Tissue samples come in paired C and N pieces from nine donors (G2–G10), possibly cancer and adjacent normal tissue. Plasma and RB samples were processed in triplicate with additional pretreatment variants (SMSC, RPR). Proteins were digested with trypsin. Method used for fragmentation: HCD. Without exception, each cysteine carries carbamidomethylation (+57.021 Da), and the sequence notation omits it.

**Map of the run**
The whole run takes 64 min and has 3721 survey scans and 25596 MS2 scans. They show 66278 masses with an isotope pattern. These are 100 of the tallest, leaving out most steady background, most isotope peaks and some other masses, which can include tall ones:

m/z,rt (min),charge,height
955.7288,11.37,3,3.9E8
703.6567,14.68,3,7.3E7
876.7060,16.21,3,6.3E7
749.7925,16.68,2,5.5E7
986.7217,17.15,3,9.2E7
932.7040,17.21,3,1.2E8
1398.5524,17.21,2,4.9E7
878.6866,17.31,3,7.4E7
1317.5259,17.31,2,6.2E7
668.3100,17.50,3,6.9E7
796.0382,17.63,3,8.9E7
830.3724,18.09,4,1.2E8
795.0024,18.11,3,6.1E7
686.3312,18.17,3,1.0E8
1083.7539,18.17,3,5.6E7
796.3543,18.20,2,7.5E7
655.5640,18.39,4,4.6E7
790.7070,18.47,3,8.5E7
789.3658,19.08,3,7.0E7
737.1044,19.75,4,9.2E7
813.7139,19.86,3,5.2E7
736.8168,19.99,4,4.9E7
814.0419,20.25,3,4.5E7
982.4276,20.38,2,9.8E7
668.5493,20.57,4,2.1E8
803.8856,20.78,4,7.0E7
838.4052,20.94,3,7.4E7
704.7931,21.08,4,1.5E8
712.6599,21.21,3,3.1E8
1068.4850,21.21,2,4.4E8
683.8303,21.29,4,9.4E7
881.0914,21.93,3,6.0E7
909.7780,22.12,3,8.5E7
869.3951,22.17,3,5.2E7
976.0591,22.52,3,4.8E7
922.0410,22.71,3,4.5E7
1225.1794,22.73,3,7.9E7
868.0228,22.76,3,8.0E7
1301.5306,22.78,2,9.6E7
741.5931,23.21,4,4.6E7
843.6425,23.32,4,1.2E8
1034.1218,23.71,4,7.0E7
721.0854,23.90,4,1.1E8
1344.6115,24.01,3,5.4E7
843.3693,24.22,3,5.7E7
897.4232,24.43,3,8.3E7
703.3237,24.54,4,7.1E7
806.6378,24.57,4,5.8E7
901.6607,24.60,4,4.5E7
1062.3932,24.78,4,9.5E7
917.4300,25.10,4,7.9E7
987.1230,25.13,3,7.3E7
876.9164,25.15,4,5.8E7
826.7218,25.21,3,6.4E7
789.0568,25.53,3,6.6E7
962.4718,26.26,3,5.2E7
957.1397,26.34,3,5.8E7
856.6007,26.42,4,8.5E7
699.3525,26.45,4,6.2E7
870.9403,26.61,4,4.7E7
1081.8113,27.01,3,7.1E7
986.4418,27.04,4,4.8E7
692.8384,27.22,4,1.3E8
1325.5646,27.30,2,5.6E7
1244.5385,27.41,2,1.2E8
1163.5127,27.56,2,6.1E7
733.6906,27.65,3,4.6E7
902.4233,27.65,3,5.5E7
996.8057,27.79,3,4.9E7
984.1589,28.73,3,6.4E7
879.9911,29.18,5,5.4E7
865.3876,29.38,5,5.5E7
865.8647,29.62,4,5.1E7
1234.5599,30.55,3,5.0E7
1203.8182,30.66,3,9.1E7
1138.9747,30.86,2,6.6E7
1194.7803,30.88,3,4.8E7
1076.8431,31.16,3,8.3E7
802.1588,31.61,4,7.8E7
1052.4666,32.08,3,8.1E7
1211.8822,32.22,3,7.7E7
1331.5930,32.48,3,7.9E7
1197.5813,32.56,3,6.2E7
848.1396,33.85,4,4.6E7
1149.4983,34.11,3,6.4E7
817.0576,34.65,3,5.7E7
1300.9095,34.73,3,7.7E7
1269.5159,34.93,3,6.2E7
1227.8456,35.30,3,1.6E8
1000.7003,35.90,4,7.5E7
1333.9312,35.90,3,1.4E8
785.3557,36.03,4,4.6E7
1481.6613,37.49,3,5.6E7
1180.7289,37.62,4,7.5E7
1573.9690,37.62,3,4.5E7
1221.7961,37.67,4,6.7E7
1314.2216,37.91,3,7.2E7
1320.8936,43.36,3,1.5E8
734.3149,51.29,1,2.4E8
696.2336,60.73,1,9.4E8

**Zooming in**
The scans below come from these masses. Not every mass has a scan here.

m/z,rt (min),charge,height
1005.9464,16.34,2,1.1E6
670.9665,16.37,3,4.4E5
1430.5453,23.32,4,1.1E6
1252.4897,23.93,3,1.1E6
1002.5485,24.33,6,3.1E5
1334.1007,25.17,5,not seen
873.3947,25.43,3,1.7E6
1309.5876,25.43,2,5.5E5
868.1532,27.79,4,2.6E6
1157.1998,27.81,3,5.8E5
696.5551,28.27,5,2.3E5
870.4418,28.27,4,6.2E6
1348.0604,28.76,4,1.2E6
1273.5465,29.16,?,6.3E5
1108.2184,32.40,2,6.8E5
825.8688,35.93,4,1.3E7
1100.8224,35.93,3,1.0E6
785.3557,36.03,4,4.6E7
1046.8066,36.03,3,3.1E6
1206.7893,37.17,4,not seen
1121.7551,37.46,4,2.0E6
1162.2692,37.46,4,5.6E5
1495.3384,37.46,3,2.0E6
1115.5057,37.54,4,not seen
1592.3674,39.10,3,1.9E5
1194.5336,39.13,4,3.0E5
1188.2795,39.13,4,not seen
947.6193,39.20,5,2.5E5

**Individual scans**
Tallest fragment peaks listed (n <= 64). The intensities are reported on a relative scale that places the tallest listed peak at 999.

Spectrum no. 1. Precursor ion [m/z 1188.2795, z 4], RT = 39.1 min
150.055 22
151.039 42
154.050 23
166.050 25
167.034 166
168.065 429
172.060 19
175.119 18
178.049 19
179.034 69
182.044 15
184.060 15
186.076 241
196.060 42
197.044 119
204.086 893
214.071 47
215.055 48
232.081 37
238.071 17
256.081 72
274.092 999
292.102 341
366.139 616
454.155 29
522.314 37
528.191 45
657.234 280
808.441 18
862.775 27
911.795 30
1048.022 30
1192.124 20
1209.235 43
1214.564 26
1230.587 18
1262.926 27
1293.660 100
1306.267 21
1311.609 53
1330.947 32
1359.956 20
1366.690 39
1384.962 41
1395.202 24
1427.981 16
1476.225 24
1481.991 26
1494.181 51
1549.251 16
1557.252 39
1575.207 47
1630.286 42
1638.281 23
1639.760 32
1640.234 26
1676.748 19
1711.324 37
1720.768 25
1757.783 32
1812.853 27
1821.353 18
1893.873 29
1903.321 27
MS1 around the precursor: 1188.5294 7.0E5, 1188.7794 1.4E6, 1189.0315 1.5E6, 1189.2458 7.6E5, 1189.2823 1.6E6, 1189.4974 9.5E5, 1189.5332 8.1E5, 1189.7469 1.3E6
Top candidate: unknown

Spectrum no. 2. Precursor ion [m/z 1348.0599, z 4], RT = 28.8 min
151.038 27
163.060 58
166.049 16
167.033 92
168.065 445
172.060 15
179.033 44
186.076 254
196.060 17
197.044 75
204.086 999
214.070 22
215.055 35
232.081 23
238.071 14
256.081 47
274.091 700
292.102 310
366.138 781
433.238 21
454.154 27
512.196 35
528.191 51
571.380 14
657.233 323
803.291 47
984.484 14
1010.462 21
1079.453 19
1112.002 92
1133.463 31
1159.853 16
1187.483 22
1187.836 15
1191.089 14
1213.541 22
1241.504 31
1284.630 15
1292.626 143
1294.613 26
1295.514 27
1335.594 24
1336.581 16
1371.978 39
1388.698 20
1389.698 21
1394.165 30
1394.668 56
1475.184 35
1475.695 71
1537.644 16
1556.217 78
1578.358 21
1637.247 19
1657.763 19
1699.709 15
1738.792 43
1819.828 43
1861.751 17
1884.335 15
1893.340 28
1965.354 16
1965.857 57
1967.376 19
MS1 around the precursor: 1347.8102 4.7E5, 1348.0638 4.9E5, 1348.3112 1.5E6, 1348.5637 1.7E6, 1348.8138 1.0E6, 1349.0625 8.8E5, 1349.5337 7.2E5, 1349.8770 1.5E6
Top candidate: no reliable match

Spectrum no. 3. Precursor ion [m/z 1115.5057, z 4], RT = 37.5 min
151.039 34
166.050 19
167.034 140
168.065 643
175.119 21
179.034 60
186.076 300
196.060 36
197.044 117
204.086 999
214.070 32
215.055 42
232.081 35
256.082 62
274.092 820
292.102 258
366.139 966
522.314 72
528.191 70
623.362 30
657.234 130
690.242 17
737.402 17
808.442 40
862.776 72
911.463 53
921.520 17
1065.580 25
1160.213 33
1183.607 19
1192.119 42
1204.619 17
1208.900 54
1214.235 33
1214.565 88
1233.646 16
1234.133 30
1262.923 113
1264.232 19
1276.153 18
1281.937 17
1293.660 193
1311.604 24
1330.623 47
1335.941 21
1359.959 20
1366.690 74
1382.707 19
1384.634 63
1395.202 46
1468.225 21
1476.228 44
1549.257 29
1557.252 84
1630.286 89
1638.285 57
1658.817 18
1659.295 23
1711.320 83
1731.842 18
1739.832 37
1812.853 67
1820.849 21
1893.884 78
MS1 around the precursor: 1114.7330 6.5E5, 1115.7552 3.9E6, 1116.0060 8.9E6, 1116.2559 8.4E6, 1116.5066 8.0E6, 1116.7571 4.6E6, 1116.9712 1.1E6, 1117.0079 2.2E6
Top candidate: LGLSFNSISAVDNGSLANTPHLR plus an N-glycan near 2076 Da; its composition is open (good)
Identified fragments: 175.119 is y_1; 522.314 is y_4; 623.362 is y_5; 737.402 is y_6; 808.442 is y_7; 921.520 is y_8; 1065.580 is y_10; 1204.619 is b_12; 168.065 is ox HexNAc-2H2O; 186.076 is ox HexNAc-H2O; 204.086 is ox HexNAc; 274.092 is ox NeuAc-H2O; 292.102 is ox NeuAc; 366.139 is ox HexHexNAc; 528.191 is ox Hex2HexNAc; 657.234 is ox HexHexNAcNeuAc; 862.776 is Y1+++; 1192.119 is Y0++; 1293.660 is Y1++; 1395.202 is Y2++; 1476.228 is Y3++; 1557.252 is Y4++; 1638.285 is Y5++

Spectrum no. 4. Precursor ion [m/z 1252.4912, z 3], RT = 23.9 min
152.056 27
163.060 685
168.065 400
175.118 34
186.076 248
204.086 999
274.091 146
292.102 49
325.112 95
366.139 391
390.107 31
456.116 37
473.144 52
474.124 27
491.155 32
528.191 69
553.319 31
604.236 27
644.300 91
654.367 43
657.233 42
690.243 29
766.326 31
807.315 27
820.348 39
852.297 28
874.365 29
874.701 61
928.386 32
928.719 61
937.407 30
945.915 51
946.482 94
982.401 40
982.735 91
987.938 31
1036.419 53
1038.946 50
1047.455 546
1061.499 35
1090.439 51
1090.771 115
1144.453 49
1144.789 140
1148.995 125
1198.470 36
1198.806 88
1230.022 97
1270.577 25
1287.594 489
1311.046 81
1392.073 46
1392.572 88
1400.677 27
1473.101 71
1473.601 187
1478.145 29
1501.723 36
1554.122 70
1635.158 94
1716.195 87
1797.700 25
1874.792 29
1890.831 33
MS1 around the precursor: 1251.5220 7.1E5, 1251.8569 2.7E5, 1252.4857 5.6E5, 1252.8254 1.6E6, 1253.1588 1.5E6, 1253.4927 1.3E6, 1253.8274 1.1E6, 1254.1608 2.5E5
Top candidate: CNDTIPEDYETHQLR plus an N-glycan near 1865 Da; its composition is open (good)
Identified fragments: 175.118 is y_1; 553.319 is y_4; 654.367 is y_5; 1061.499 is y_8; 1287.594 is y_10; 644.300 is y_10++; 1400.677 is y_11; 1501.723 is y_12; 390.107 is b_3; 491.155 is b_4; 604.236 is b_5; 1270.577 is y_10-NH3; 473.144 is b_4-H2O; 474.124 is b_4-NH3; 168.065 is ox HexNAc-2H2O; 186.076 is ox HexNAc-H2O; 204.086 is ox HexNAc; 366.139 is ox HexHexNAc; 528.191 is ox Hex2HexNAc; 766.326 is Y2+++; 820.348 is Y3+++; 874.365 is Y4+++; 928.386 is Y5+++; 945.915 is Y0++; 1047.455 is Y1++; 1148.995 is Y2++; 1230.022 is Y3++; 1311.046 is Y4++; 1392.073 is Y5++; 1890.831 is Y0; 874.701 is Y4+++ 13C; 928.719 is Y5+++ 13C; 1392.572 is Y5++ 13C

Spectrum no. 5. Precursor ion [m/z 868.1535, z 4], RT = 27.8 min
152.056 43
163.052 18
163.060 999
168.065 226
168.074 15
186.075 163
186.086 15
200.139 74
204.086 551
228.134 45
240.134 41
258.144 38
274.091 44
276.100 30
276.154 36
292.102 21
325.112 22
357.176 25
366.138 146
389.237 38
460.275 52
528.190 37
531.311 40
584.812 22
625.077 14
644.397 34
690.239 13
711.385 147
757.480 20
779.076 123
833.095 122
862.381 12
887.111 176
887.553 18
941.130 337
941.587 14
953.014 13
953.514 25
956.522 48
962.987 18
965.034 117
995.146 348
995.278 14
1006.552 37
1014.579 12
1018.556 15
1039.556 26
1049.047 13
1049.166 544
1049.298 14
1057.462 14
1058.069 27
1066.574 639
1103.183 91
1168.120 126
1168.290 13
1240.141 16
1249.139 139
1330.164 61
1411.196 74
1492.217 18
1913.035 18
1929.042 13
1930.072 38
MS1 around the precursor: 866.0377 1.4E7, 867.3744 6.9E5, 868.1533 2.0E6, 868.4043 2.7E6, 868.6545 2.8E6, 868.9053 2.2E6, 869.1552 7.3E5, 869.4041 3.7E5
Top candidate: NLEKNSTKQEILAALEK carrying about 1541 Da of N-glycan of unsettled composition (good)
Identified fragments: 276.154 is y_2; 389.237 is y_3; 460.275 is y_4; 531.311 is y_5; 644.397 is y_6; 757.480 is y_7; 1014.579 is y_9; 228.134 is b_2; 357.176 is b_3; 258.144 is y_2-H2O; 200.139 is a_2; 168.065 is ox HexNAc-2H2O; 186.075 is ox HexNAc-H2O; 204.086 is ox HexNAc; 366.138 is ox HexHexNAc; 528.190 is ox Hex2HexNAc; 625.077 is Y3++++; 711.385 is Y1+++; 779.076 is Y2+++; 833.095 is Y3+++; 887.111 is Y4+++; 941.130 is Y5+++; 965.034 is Y0++; 1066.574 is Y1++; 1168.120 is Y2++; 1249.139 is Y3++; 1330.164 is Y4++; 1411.196 is Y5++; 1929.042 is Y0

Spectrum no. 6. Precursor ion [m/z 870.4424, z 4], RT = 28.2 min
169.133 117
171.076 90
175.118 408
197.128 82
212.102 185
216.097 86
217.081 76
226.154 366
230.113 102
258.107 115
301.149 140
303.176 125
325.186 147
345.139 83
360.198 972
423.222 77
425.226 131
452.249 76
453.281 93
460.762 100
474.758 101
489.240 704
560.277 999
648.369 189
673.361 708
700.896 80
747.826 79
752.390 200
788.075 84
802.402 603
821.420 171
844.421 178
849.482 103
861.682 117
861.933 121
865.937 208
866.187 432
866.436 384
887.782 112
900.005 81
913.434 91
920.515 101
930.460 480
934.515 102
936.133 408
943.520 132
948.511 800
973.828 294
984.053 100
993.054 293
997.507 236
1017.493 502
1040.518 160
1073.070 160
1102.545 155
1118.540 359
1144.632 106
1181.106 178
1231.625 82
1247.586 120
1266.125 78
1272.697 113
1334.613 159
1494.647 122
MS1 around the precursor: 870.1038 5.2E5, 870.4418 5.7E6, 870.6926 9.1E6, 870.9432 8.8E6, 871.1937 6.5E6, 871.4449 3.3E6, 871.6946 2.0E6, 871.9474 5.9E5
Top candidate: ASAAPKPEPVPVQKPTVTSVCSETSQELAEGQR (firm)
Identified fragments: 175.118 is y_1; 303.176 is y_2; 360.198 is y_3; 489.240 is y_4; 560.277 is y_5; 673.361 is y_6; 802.402 is y_7; 930.460 is y_8; 1017.493 is y_9; 1118.540 is y_10; 1247.586 is y_11; 1334.613 is y_12; 1494.647 is y_13; 747.826 is y_13++; 1266.125 is y_23++; 844.421 is y_23+++; 230.113 is b_3; 301.149 is b_4; 752.390 is b_8; 425.226 is b_9++; 948.511 is b_10; 474.758 is b_10++; 1144.632 is b_12; 1272.697 is b_13; 700.896 is b_14++; 849.482 is b_17++; 900.005 is b_18++; 943.520 is b_19++; 993.054 is b_20++; 1073.070 is b_21++; 1181.106 is b_23++; 1231.625 is b_24++; 821.420 is b_24+++; 936.133 is b_27+++; 973.828 is b_28+++; 997.507 is b_29+++; 1040.518 is b_30+++; 913.434 is y_8-NH3; 212.102 is b_3-H2O; 934.515 is b_19-H2O++; 984.053 is b_20-H2O++; 920.515 is a_10; 865.937 is precursor-H2O++++; 866.187 is precursor-NH3++++; 169.133 is internal-PV-CO; 197.128 is internal-PV; 216.097 is internal-SQ; 217.081 is internal-SE; 226.154 is internal-PK; 258.107 is internal-QE; 325.186 is internal-PVQ; 345.139 is internal-SQE; 423.222 is internal-PEPV; 452.249 is internal-PKPE; 453.281 is internal-PVQK; 648.369 is internal-PKPEPV; 866.436 is precursor-NH3++++ 13C

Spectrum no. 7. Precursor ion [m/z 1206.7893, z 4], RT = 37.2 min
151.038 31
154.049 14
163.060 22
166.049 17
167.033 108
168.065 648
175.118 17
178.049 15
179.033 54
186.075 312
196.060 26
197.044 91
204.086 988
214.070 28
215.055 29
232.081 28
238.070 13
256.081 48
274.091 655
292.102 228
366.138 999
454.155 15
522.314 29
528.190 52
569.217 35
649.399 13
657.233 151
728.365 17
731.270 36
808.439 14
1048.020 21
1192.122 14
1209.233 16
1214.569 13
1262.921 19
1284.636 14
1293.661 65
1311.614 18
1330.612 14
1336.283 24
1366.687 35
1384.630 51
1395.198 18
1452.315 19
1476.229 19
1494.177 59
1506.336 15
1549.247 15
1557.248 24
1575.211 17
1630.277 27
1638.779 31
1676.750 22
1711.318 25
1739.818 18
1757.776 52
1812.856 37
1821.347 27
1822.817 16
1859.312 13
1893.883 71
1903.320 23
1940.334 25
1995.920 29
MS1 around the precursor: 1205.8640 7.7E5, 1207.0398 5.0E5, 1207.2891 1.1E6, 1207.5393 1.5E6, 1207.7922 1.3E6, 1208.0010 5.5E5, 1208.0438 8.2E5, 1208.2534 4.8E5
Top candidate: no peptide assigned

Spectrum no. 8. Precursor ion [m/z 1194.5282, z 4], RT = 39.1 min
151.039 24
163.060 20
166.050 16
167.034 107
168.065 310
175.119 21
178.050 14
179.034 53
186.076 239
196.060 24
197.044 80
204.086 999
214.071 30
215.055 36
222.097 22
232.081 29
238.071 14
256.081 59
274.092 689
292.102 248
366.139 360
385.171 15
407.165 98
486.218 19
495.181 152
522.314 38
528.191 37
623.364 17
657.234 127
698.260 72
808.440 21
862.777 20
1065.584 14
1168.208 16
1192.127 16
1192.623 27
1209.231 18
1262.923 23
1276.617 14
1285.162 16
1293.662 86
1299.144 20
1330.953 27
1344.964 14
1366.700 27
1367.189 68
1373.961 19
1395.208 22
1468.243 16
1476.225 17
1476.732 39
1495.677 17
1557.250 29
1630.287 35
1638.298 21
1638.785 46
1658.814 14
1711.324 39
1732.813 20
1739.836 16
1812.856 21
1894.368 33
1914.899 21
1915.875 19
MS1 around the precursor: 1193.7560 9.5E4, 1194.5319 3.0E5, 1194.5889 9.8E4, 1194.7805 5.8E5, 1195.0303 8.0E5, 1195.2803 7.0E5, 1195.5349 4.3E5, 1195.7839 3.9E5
Top candidate: LGLSFNSISAVDN(HexNAc5Hex4Fuc1NeuAc2)GSLANTPHLR (good)
Identified fragments: 175.119 is y_1; 522.314 is y_4; 623.364 is y_5; 808.440 is y_7; 1065.584 is y_10; 168.065 is ox HexNAc-2H2O; 186.076 is ox HexNAc-H2O; 204.086 is ox HexNAc; 274.092 is ox NeuAc-H2O; 292.102 is ox NeuAc; 366.139 is ox HexHexNAc; 528.191 is ox Hex2HexNAc; 657.234 is ox HexHexNAcNeuAc; 862.777 is Y1+++; 1192.127 is Y0++; 1293.662 is Y1++; 1366.700 is Y1+Fuc++; 1395.208 is Y2++; 1468.243 is Y2+Fuc++; 1476.225 is Y3++; 1557.250 is Y4++; 1638.298 is Y5++; 1192.623 is Y0++ 13C; 1476.732 is Y3++ 13C

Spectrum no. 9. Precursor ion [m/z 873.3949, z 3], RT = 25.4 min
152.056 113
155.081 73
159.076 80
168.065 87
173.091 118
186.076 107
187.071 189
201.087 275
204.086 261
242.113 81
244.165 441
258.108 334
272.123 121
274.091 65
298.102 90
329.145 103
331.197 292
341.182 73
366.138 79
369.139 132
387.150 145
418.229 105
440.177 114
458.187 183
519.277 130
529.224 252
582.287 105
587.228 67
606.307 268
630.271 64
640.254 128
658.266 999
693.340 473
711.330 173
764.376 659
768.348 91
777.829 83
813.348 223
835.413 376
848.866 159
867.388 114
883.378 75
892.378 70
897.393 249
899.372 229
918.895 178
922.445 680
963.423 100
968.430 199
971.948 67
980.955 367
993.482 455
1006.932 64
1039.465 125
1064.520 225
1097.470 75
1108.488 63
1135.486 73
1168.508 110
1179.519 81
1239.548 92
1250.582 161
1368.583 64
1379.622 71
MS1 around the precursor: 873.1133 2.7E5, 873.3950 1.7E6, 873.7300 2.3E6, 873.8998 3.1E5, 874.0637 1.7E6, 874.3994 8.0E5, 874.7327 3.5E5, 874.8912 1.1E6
Top candidate: AEGEAAEPGSPTAAEGEAASAASSTSSPK (firm)
Identified fragments: 244.165 is y_2; 331.197 is y_3; 418.229 is y_4; 519.277 is y_5; 606.307 is y_6; 693.340 is y_7; 764.376 is y_8; 835.413 is y_9; 922.445 is y_10; 993.482 is y_11; 1064.520 is y_12; 1250.582 is y_14; 1379.622 is y_15; 980.955 is y_22++; 201.087 is b_2; 258.108 is b_3; 387.150 is b_4; 458.187 is b_5; 529.224 is b_6; 658.266 is b_7; 899.372 is b_10; 1097.470 is b_12; 1168.508 is b_13; 1239.548 is b_14; 1368.583 is b_15; 971.948 is y_22-H2O++; 369.139 is b_4-H2O; 440.177 is b_5-H2O; 640.254 is b_7-H2O; 173.091 is a_2; 630.271 is a_7; 867.388 is precursor-H2O+++; 155.081 is internal-PG; 159.076 is internal-AS; 187.071 is internal-EG; 242.113 is internal-PGS; 272.123 is internal-EAA; 329.145 is internal-GEAA; 341.182 is internal-PTAA

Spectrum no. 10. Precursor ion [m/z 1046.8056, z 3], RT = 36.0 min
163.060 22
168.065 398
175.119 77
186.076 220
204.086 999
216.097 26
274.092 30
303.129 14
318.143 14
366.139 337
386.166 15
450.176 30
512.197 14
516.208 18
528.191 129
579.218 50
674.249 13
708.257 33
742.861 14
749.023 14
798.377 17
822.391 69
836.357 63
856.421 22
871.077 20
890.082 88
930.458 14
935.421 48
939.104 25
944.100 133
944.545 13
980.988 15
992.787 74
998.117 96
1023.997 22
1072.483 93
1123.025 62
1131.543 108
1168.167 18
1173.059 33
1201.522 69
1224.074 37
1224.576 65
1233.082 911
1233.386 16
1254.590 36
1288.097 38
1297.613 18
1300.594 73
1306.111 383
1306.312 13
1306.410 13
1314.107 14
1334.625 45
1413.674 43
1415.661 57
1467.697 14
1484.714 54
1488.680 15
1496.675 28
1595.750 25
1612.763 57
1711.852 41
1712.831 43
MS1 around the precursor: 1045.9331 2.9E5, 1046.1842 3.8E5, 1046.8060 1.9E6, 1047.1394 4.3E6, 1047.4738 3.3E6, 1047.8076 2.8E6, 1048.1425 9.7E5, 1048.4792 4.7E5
Top candidate: TN(HexNAc2Hex2Fuc1)STFVQALVEHVKEECDR (good)
Identified fragments: 175.119 is y_1; 450.176 is y_3; 579.218 is y_4; 708.257 is y_5; 836.357 is y_6; 935.421 is y_7; 1072.483 is y_8; 1201.522 is y_9; 1300.594 is y_10; 1413.674 is y_11; 1484.714 is y_12; 742.861 is y_12++; 1612.763 is y_13; 1711.852 is y_14; 856.421 is y_14++; 1023.997 is y_17++; 216.097 is b_2; 303.129 is b_3; 1467.697 is y_12-NH3; 1595.750 is y_13-NH3; 798.377 is y_13-NH3++; 386.166 is b_4-H2O; 168.065 is ox HexNAc-2H2O; 186.076 is ox HexNAc-H2O; 204.086 is ox HexNAc; 366.139 is ox HexHexNAc; 512.197 is ox HexHexNAcFuc; 528.191 is ox Hex2HexNAc; 822.391 is Y1+++; 871.077 is Y1+Fuc+++; 890.082 is Y2+++; 944.100 is Y3+++; 998.117 is Y4+++; 1131.543 is Y0++; 1233.082 is Y1++; 1306.111 is Y1+Fuc++; 1334.625 is Y2++; 1496.675 is Y4++

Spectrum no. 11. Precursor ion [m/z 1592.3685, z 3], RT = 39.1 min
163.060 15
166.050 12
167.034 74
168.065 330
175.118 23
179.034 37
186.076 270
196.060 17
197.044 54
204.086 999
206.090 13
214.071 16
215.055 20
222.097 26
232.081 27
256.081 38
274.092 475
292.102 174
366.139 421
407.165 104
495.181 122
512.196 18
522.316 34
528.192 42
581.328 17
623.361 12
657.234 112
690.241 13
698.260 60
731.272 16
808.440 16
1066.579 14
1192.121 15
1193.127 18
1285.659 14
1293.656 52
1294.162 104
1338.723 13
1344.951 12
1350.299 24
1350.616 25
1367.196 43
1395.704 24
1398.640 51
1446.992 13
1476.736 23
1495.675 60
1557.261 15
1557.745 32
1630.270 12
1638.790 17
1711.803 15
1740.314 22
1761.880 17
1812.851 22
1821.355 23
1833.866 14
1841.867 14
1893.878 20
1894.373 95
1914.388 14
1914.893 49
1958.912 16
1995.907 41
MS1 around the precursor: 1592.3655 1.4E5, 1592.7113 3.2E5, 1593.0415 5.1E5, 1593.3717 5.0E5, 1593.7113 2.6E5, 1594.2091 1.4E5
Top candidate: unassigned

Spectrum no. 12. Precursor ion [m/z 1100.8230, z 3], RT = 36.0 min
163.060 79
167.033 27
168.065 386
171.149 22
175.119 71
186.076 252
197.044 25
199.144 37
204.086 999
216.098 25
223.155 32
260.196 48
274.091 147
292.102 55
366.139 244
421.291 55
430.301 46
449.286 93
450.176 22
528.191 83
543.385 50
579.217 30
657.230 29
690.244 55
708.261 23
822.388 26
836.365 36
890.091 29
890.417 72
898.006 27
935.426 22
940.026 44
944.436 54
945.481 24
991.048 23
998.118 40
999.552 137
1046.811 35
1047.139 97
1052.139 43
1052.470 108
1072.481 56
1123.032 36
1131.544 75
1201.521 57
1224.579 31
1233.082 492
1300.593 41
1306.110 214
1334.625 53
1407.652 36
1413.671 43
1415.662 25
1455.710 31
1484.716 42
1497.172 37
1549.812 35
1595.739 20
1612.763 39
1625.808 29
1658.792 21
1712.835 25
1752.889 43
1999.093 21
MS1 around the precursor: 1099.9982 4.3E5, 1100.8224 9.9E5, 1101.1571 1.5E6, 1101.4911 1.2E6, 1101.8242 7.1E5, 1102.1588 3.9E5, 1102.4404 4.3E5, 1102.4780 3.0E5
Top candidate: TNSTFVQALVEHVKEECDR carrying about 1038 Da of N-glycan of unsettled composition (good)
Identified fragments: 175.119 is y_1; 450.176 is y_3; 579.217 is y_4; 708.261 is y_5; 935.426 is y_7; 1072.481 is y_8; 1201.521 is y_9; 1300.593 is y_10; 1413.671 is y_11; 1484.716 is y_12; 1612.763 is y_13; 216.098 is b_2; 690.244 is y_5-H2O; 1595.739 is y_13-NH3; 168.065 is ox HexNAc-2H2O; 186.076 is ox HexNAc-H2O; 204.086 is ox HexNAc; 366.139 is ox HexHexNAc; 528.191 is ox Hex2HexNAc; 822.388 is Y1+++; 890.091 is Y2+++; 998.118 is Y4+++; 1052.139 is Y5+++; 1131.544 is Y0++; 1233.082 is Y1++; 1306.110 is Y1+Fuc++; 1334.625 is Y2++; 1407.652 is Y2+Fuc++; 1415.662 is Y3++; 890.417 is Y2+++ 13C; 1052.470 is Y5+++ 13C

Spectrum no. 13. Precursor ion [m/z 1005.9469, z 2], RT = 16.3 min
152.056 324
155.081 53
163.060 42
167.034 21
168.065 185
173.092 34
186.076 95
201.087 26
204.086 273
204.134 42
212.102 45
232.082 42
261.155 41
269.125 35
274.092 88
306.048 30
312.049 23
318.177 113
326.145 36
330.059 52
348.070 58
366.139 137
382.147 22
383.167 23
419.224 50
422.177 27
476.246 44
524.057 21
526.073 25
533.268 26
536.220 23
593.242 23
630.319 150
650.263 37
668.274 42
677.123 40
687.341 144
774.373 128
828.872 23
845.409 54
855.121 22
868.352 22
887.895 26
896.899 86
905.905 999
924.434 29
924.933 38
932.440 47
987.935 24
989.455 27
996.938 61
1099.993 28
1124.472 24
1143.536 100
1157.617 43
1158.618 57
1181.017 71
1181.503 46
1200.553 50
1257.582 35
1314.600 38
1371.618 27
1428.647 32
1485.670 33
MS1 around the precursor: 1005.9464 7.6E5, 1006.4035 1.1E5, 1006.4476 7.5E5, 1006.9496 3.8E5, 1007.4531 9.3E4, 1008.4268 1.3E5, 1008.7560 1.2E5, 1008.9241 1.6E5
Top candidate: AEPGGGGGGGGGGPGGSASGPGGTGGGK (firm)
Identified fragments: 204.134 is y_2; 261.155 is y_3; 318.177 is y_4; 419.224 is y_5; 476.246 is y_6; 533.268 is y_7; 630.319 is y_8; 687.341 is y_9; 774.373 is y_10; 845.409 is y_11; 932.440 is y_12; 989.455 is y_13; 1143.536 is y_15; 1200.553 is y_16; 1257.582 is y_17; 1314.600 is y_18; 1371.618 is y_19; 1428.647 is y_20; 1485.670 is y_21; 828.872 is y_24++; 905.905 is y_26++; 201.087 is b_2; 868.352 is b_13; 896.899 is y_26-H2O++; 173.092 is a_2; 996.938 is precursor-H2O++; 155.081 is internal-PG; 212.102 is internal-PGG; 269.125 is internal-PGGG; 326.145 is internal-PGGGG; 383.167 is internal-PGGGGG

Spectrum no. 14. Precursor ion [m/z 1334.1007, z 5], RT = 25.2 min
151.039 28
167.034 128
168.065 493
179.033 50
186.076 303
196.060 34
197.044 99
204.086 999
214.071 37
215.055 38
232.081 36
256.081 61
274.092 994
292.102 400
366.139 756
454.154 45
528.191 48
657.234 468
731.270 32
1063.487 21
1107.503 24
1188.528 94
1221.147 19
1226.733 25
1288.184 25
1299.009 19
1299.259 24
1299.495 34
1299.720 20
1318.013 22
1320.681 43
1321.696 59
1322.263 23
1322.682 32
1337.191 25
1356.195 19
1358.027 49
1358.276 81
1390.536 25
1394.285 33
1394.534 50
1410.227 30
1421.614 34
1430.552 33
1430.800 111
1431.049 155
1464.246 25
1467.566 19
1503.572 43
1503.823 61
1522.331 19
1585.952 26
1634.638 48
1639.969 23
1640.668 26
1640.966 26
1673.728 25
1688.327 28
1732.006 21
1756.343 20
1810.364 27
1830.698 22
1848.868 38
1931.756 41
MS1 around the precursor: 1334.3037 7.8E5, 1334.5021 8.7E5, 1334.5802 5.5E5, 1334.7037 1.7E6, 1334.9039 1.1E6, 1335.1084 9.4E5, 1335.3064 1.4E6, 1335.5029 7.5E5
Top candidate: unidentified

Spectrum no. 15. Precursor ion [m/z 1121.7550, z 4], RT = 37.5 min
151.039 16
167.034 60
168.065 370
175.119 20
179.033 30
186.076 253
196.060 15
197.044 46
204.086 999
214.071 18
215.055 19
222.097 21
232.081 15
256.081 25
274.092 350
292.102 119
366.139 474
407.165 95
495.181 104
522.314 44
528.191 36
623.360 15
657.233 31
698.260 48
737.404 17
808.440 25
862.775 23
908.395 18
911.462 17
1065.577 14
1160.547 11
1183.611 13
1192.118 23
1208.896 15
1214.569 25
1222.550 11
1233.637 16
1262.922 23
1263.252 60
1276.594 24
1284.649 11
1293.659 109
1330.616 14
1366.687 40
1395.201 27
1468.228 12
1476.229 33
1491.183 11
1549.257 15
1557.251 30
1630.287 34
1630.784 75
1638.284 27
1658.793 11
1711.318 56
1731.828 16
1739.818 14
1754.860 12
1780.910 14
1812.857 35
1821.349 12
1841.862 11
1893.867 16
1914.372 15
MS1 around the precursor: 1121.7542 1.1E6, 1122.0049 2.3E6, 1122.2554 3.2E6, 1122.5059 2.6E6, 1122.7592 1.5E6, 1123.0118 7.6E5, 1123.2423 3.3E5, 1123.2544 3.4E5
Top candidate: LGLSFNSISAVDN(HexNAc5Hex4Fuc1NeuAc1)GSLANTPHLR (good)
Identified fragments: 175.119 is y_1; 522.314 is y_4; 623.360 is y_5; 737.404 is y_6; 808.440 is y_7; 1065.577 is y_10; 168.065 is ox HexNAc-2H2O; 186.076 is ox HexNAc-H2O; 204.086 is ox HexNAc; 274.092 is ox NeuAc-H2O; 292.102 is ox NeuAc; 366.139 is ox HexHexNAc; 528.191 is ox Hex2HexNAc; 657.233 is ox HexHexNAcNeuAc; 862.775 is Y1+++; 911.462 is Y1+Fuc+++; 1192.118 is Y0++; 1293.659 is Y1++; 1366.687 is Y1+Fuc++; 1395.201 is Y2++; 1468.228 is Y2+Fuc++; 1476.229 is Y3++; 1557.251 is Y4++; 1638.284 is Y5++

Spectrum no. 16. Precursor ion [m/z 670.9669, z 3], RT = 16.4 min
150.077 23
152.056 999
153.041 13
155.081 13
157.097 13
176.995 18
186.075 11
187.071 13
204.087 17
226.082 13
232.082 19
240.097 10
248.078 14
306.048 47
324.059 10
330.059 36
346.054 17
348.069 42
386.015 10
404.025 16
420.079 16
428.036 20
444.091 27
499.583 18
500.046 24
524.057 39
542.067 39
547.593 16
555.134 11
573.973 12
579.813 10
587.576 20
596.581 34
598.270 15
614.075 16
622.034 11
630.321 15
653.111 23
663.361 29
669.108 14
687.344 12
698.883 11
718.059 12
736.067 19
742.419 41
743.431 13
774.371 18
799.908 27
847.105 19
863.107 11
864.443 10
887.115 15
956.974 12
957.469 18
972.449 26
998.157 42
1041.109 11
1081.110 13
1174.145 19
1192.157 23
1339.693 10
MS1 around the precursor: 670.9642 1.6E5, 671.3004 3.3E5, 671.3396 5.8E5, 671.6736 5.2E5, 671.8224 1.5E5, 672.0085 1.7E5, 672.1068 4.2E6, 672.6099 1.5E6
The same neutral mass as scan 13, at another charge and at about the same time. The peaks in common include scan 13's y_8, y_9 and y_10.
Top candidate: AEPGGGGGGGGGGPGGSASGPGGTGGGK (tentative)
Identified fragments: 630.321 is y_8; 687.344 is y_9; 774.371 is y_10; 972.449 is y_13-NH3

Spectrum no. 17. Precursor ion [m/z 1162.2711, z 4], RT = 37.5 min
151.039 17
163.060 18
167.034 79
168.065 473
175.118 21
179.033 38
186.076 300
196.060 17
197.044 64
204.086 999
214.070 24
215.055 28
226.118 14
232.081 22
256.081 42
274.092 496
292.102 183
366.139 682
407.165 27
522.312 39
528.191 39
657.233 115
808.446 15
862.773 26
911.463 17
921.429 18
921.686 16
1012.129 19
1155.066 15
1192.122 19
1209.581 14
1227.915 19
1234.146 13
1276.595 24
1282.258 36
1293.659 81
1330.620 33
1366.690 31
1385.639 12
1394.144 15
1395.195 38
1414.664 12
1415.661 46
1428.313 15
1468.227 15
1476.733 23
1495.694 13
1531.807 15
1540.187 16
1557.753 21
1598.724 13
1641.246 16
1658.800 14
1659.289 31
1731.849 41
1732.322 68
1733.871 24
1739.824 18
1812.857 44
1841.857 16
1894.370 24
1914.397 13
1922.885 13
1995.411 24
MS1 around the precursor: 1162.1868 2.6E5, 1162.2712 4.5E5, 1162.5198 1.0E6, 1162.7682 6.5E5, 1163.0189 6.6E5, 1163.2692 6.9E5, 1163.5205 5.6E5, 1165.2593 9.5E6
Top candidate: not identified

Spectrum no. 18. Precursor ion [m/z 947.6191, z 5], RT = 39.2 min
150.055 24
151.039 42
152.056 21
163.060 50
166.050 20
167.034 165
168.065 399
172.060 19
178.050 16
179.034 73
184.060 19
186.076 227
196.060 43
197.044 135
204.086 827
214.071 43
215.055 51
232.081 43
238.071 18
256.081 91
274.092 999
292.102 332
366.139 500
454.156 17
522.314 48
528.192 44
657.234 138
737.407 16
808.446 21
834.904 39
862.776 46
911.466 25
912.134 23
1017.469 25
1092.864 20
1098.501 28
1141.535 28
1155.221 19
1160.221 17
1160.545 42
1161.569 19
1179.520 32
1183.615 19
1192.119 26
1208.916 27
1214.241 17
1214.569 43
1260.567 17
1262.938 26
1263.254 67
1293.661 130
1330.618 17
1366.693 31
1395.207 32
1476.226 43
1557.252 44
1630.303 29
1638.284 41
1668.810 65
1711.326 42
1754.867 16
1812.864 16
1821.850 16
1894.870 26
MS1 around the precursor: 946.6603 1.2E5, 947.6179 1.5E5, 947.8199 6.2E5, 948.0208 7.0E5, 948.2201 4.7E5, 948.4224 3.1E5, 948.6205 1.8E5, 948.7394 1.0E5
Top candidate: no confident match

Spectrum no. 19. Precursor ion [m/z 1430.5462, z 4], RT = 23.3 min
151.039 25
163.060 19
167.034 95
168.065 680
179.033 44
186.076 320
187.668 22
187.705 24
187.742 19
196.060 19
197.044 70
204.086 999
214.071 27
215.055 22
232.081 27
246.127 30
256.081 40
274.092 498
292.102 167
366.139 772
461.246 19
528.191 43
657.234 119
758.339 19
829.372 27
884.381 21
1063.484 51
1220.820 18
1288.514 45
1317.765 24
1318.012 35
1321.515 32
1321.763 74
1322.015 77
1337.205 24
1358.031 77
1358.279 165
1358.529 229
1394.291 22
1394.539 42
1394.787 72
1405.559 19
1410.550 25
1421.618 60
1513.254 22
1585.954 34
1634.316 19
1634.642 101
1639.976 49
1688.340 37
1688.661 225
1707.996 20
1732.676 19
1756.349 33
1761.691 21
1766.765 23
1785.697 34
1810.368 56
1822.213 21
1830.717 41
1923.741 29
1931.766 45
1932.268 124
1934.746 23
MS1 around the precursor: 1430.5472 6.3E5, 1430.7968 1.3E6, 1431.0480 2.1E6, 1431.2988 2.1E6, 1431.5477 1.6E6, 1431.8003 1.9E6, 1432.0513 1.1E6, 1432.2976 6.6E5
Top candidate: no confident match

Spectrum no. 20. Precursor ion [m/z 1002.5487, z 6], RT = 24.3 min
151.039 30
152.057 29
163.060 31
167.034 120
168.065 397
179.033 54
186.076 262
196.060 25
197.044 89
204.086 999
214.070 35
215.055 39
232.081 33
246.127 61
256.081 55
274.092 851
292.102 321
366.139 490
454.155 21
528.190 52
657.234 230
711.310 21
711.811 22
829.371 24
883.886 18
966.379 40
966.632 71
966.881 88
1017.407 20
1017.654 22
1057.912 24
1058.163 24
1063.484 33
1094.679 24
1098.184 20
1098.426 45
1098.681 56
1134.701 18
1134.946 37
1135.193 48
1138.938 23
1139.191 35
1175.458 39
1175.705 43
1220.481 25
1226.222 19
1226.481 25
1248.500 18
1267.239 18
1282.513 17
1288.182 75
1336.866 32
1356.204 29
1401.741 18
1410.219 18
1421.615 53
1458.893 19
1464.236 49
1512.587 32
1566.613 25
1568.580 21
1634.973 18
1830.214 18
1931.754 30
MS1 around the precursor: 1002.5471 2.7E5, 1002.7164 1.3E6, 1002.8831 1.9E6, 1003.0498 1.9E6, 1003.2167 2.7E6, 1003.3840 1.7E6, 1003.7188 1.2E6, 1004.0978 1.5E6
Top candidate: unassigned

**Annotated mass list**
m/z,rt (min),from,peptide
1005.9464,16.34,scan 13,AEPGGGGGGGGGGPGGSASGPGGTGGGK
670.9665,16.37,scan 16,AEPGGGGGGGGGGPGGSASGPGGTGGGK (uncertain)
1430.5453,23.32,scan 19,unlabelled
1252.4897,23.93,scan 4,"CNDTIPEDYETHQLR with an N-glycan of about 1865 Da, composition not settled"
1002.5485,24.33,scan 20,unlabelled
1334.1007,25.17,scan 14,unlabelled
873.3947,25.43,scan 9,AEGEAAEPGSPTAAEGEAASAASSTSSPK
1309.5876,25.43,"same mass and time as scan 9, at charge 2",AEGEAAEPGSPTAAEGEAASAASSTSSPK
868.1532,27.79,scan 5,"NLEKNSTKQEILAALEK with an N-glycan of about 1541 Da, composition not settled"
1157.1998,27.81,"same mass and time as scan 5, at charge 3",NLEKNSTKQEILAALEK carrying about 1541 Da of N-glycan of unsettled composition
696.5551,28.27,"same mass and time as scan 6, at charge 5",ASAAPKPEPVPVQKPTVTSVCSETSQELAEGQR
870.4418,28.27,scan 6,ASAAPKPEPVPVQKPTVTSVCSETSQELAEGQR
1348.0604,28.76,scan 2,unlabelled
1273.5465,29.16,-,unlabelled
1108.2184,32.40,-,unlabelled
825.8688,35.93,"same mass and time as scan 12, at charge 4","TNSTFVQALVEHVKEECDR with an N-glycan of about 1038 Da, composition not settled"
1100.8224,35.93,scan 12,TNSTFVQALVEHVKEECDR plus an N-glycan near 1038 Da; its composition is open
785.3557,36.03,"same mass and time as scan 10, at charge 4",TN(HexNAc2Hex2Fuc1)STFVQALVEHVKEECDR
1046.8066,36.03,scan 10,TN(HexNAc2Hex2Fuc1)STFVQALVEHVKEECDR
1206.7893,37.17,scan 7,unlabelled
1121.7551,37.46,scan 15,LGLSFNSISAVDN(HexNAc5Hex4Fuc1NeuAc1)GSLANTPHLR
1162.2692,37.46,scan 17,unlabelled
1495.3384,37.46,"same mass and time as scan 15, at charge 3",LGLSFNSISAVDN(HexNAc5Hex4Fuc1NeuAc1)GSLANTPHLR
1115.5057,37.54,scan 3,"LGLSFNSISAVDNGSLANTPHLR with an N-glycan of about 2076 Da, composition not settled"
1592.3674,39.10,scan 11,unlabelled
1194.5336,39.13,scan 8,LGLSFNSISAVDN(HexNAc5Hex4Fuc1NeuAc2)GSLANTPHLR
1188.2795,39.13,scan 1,unlabelled
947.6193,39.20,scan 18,unlabelled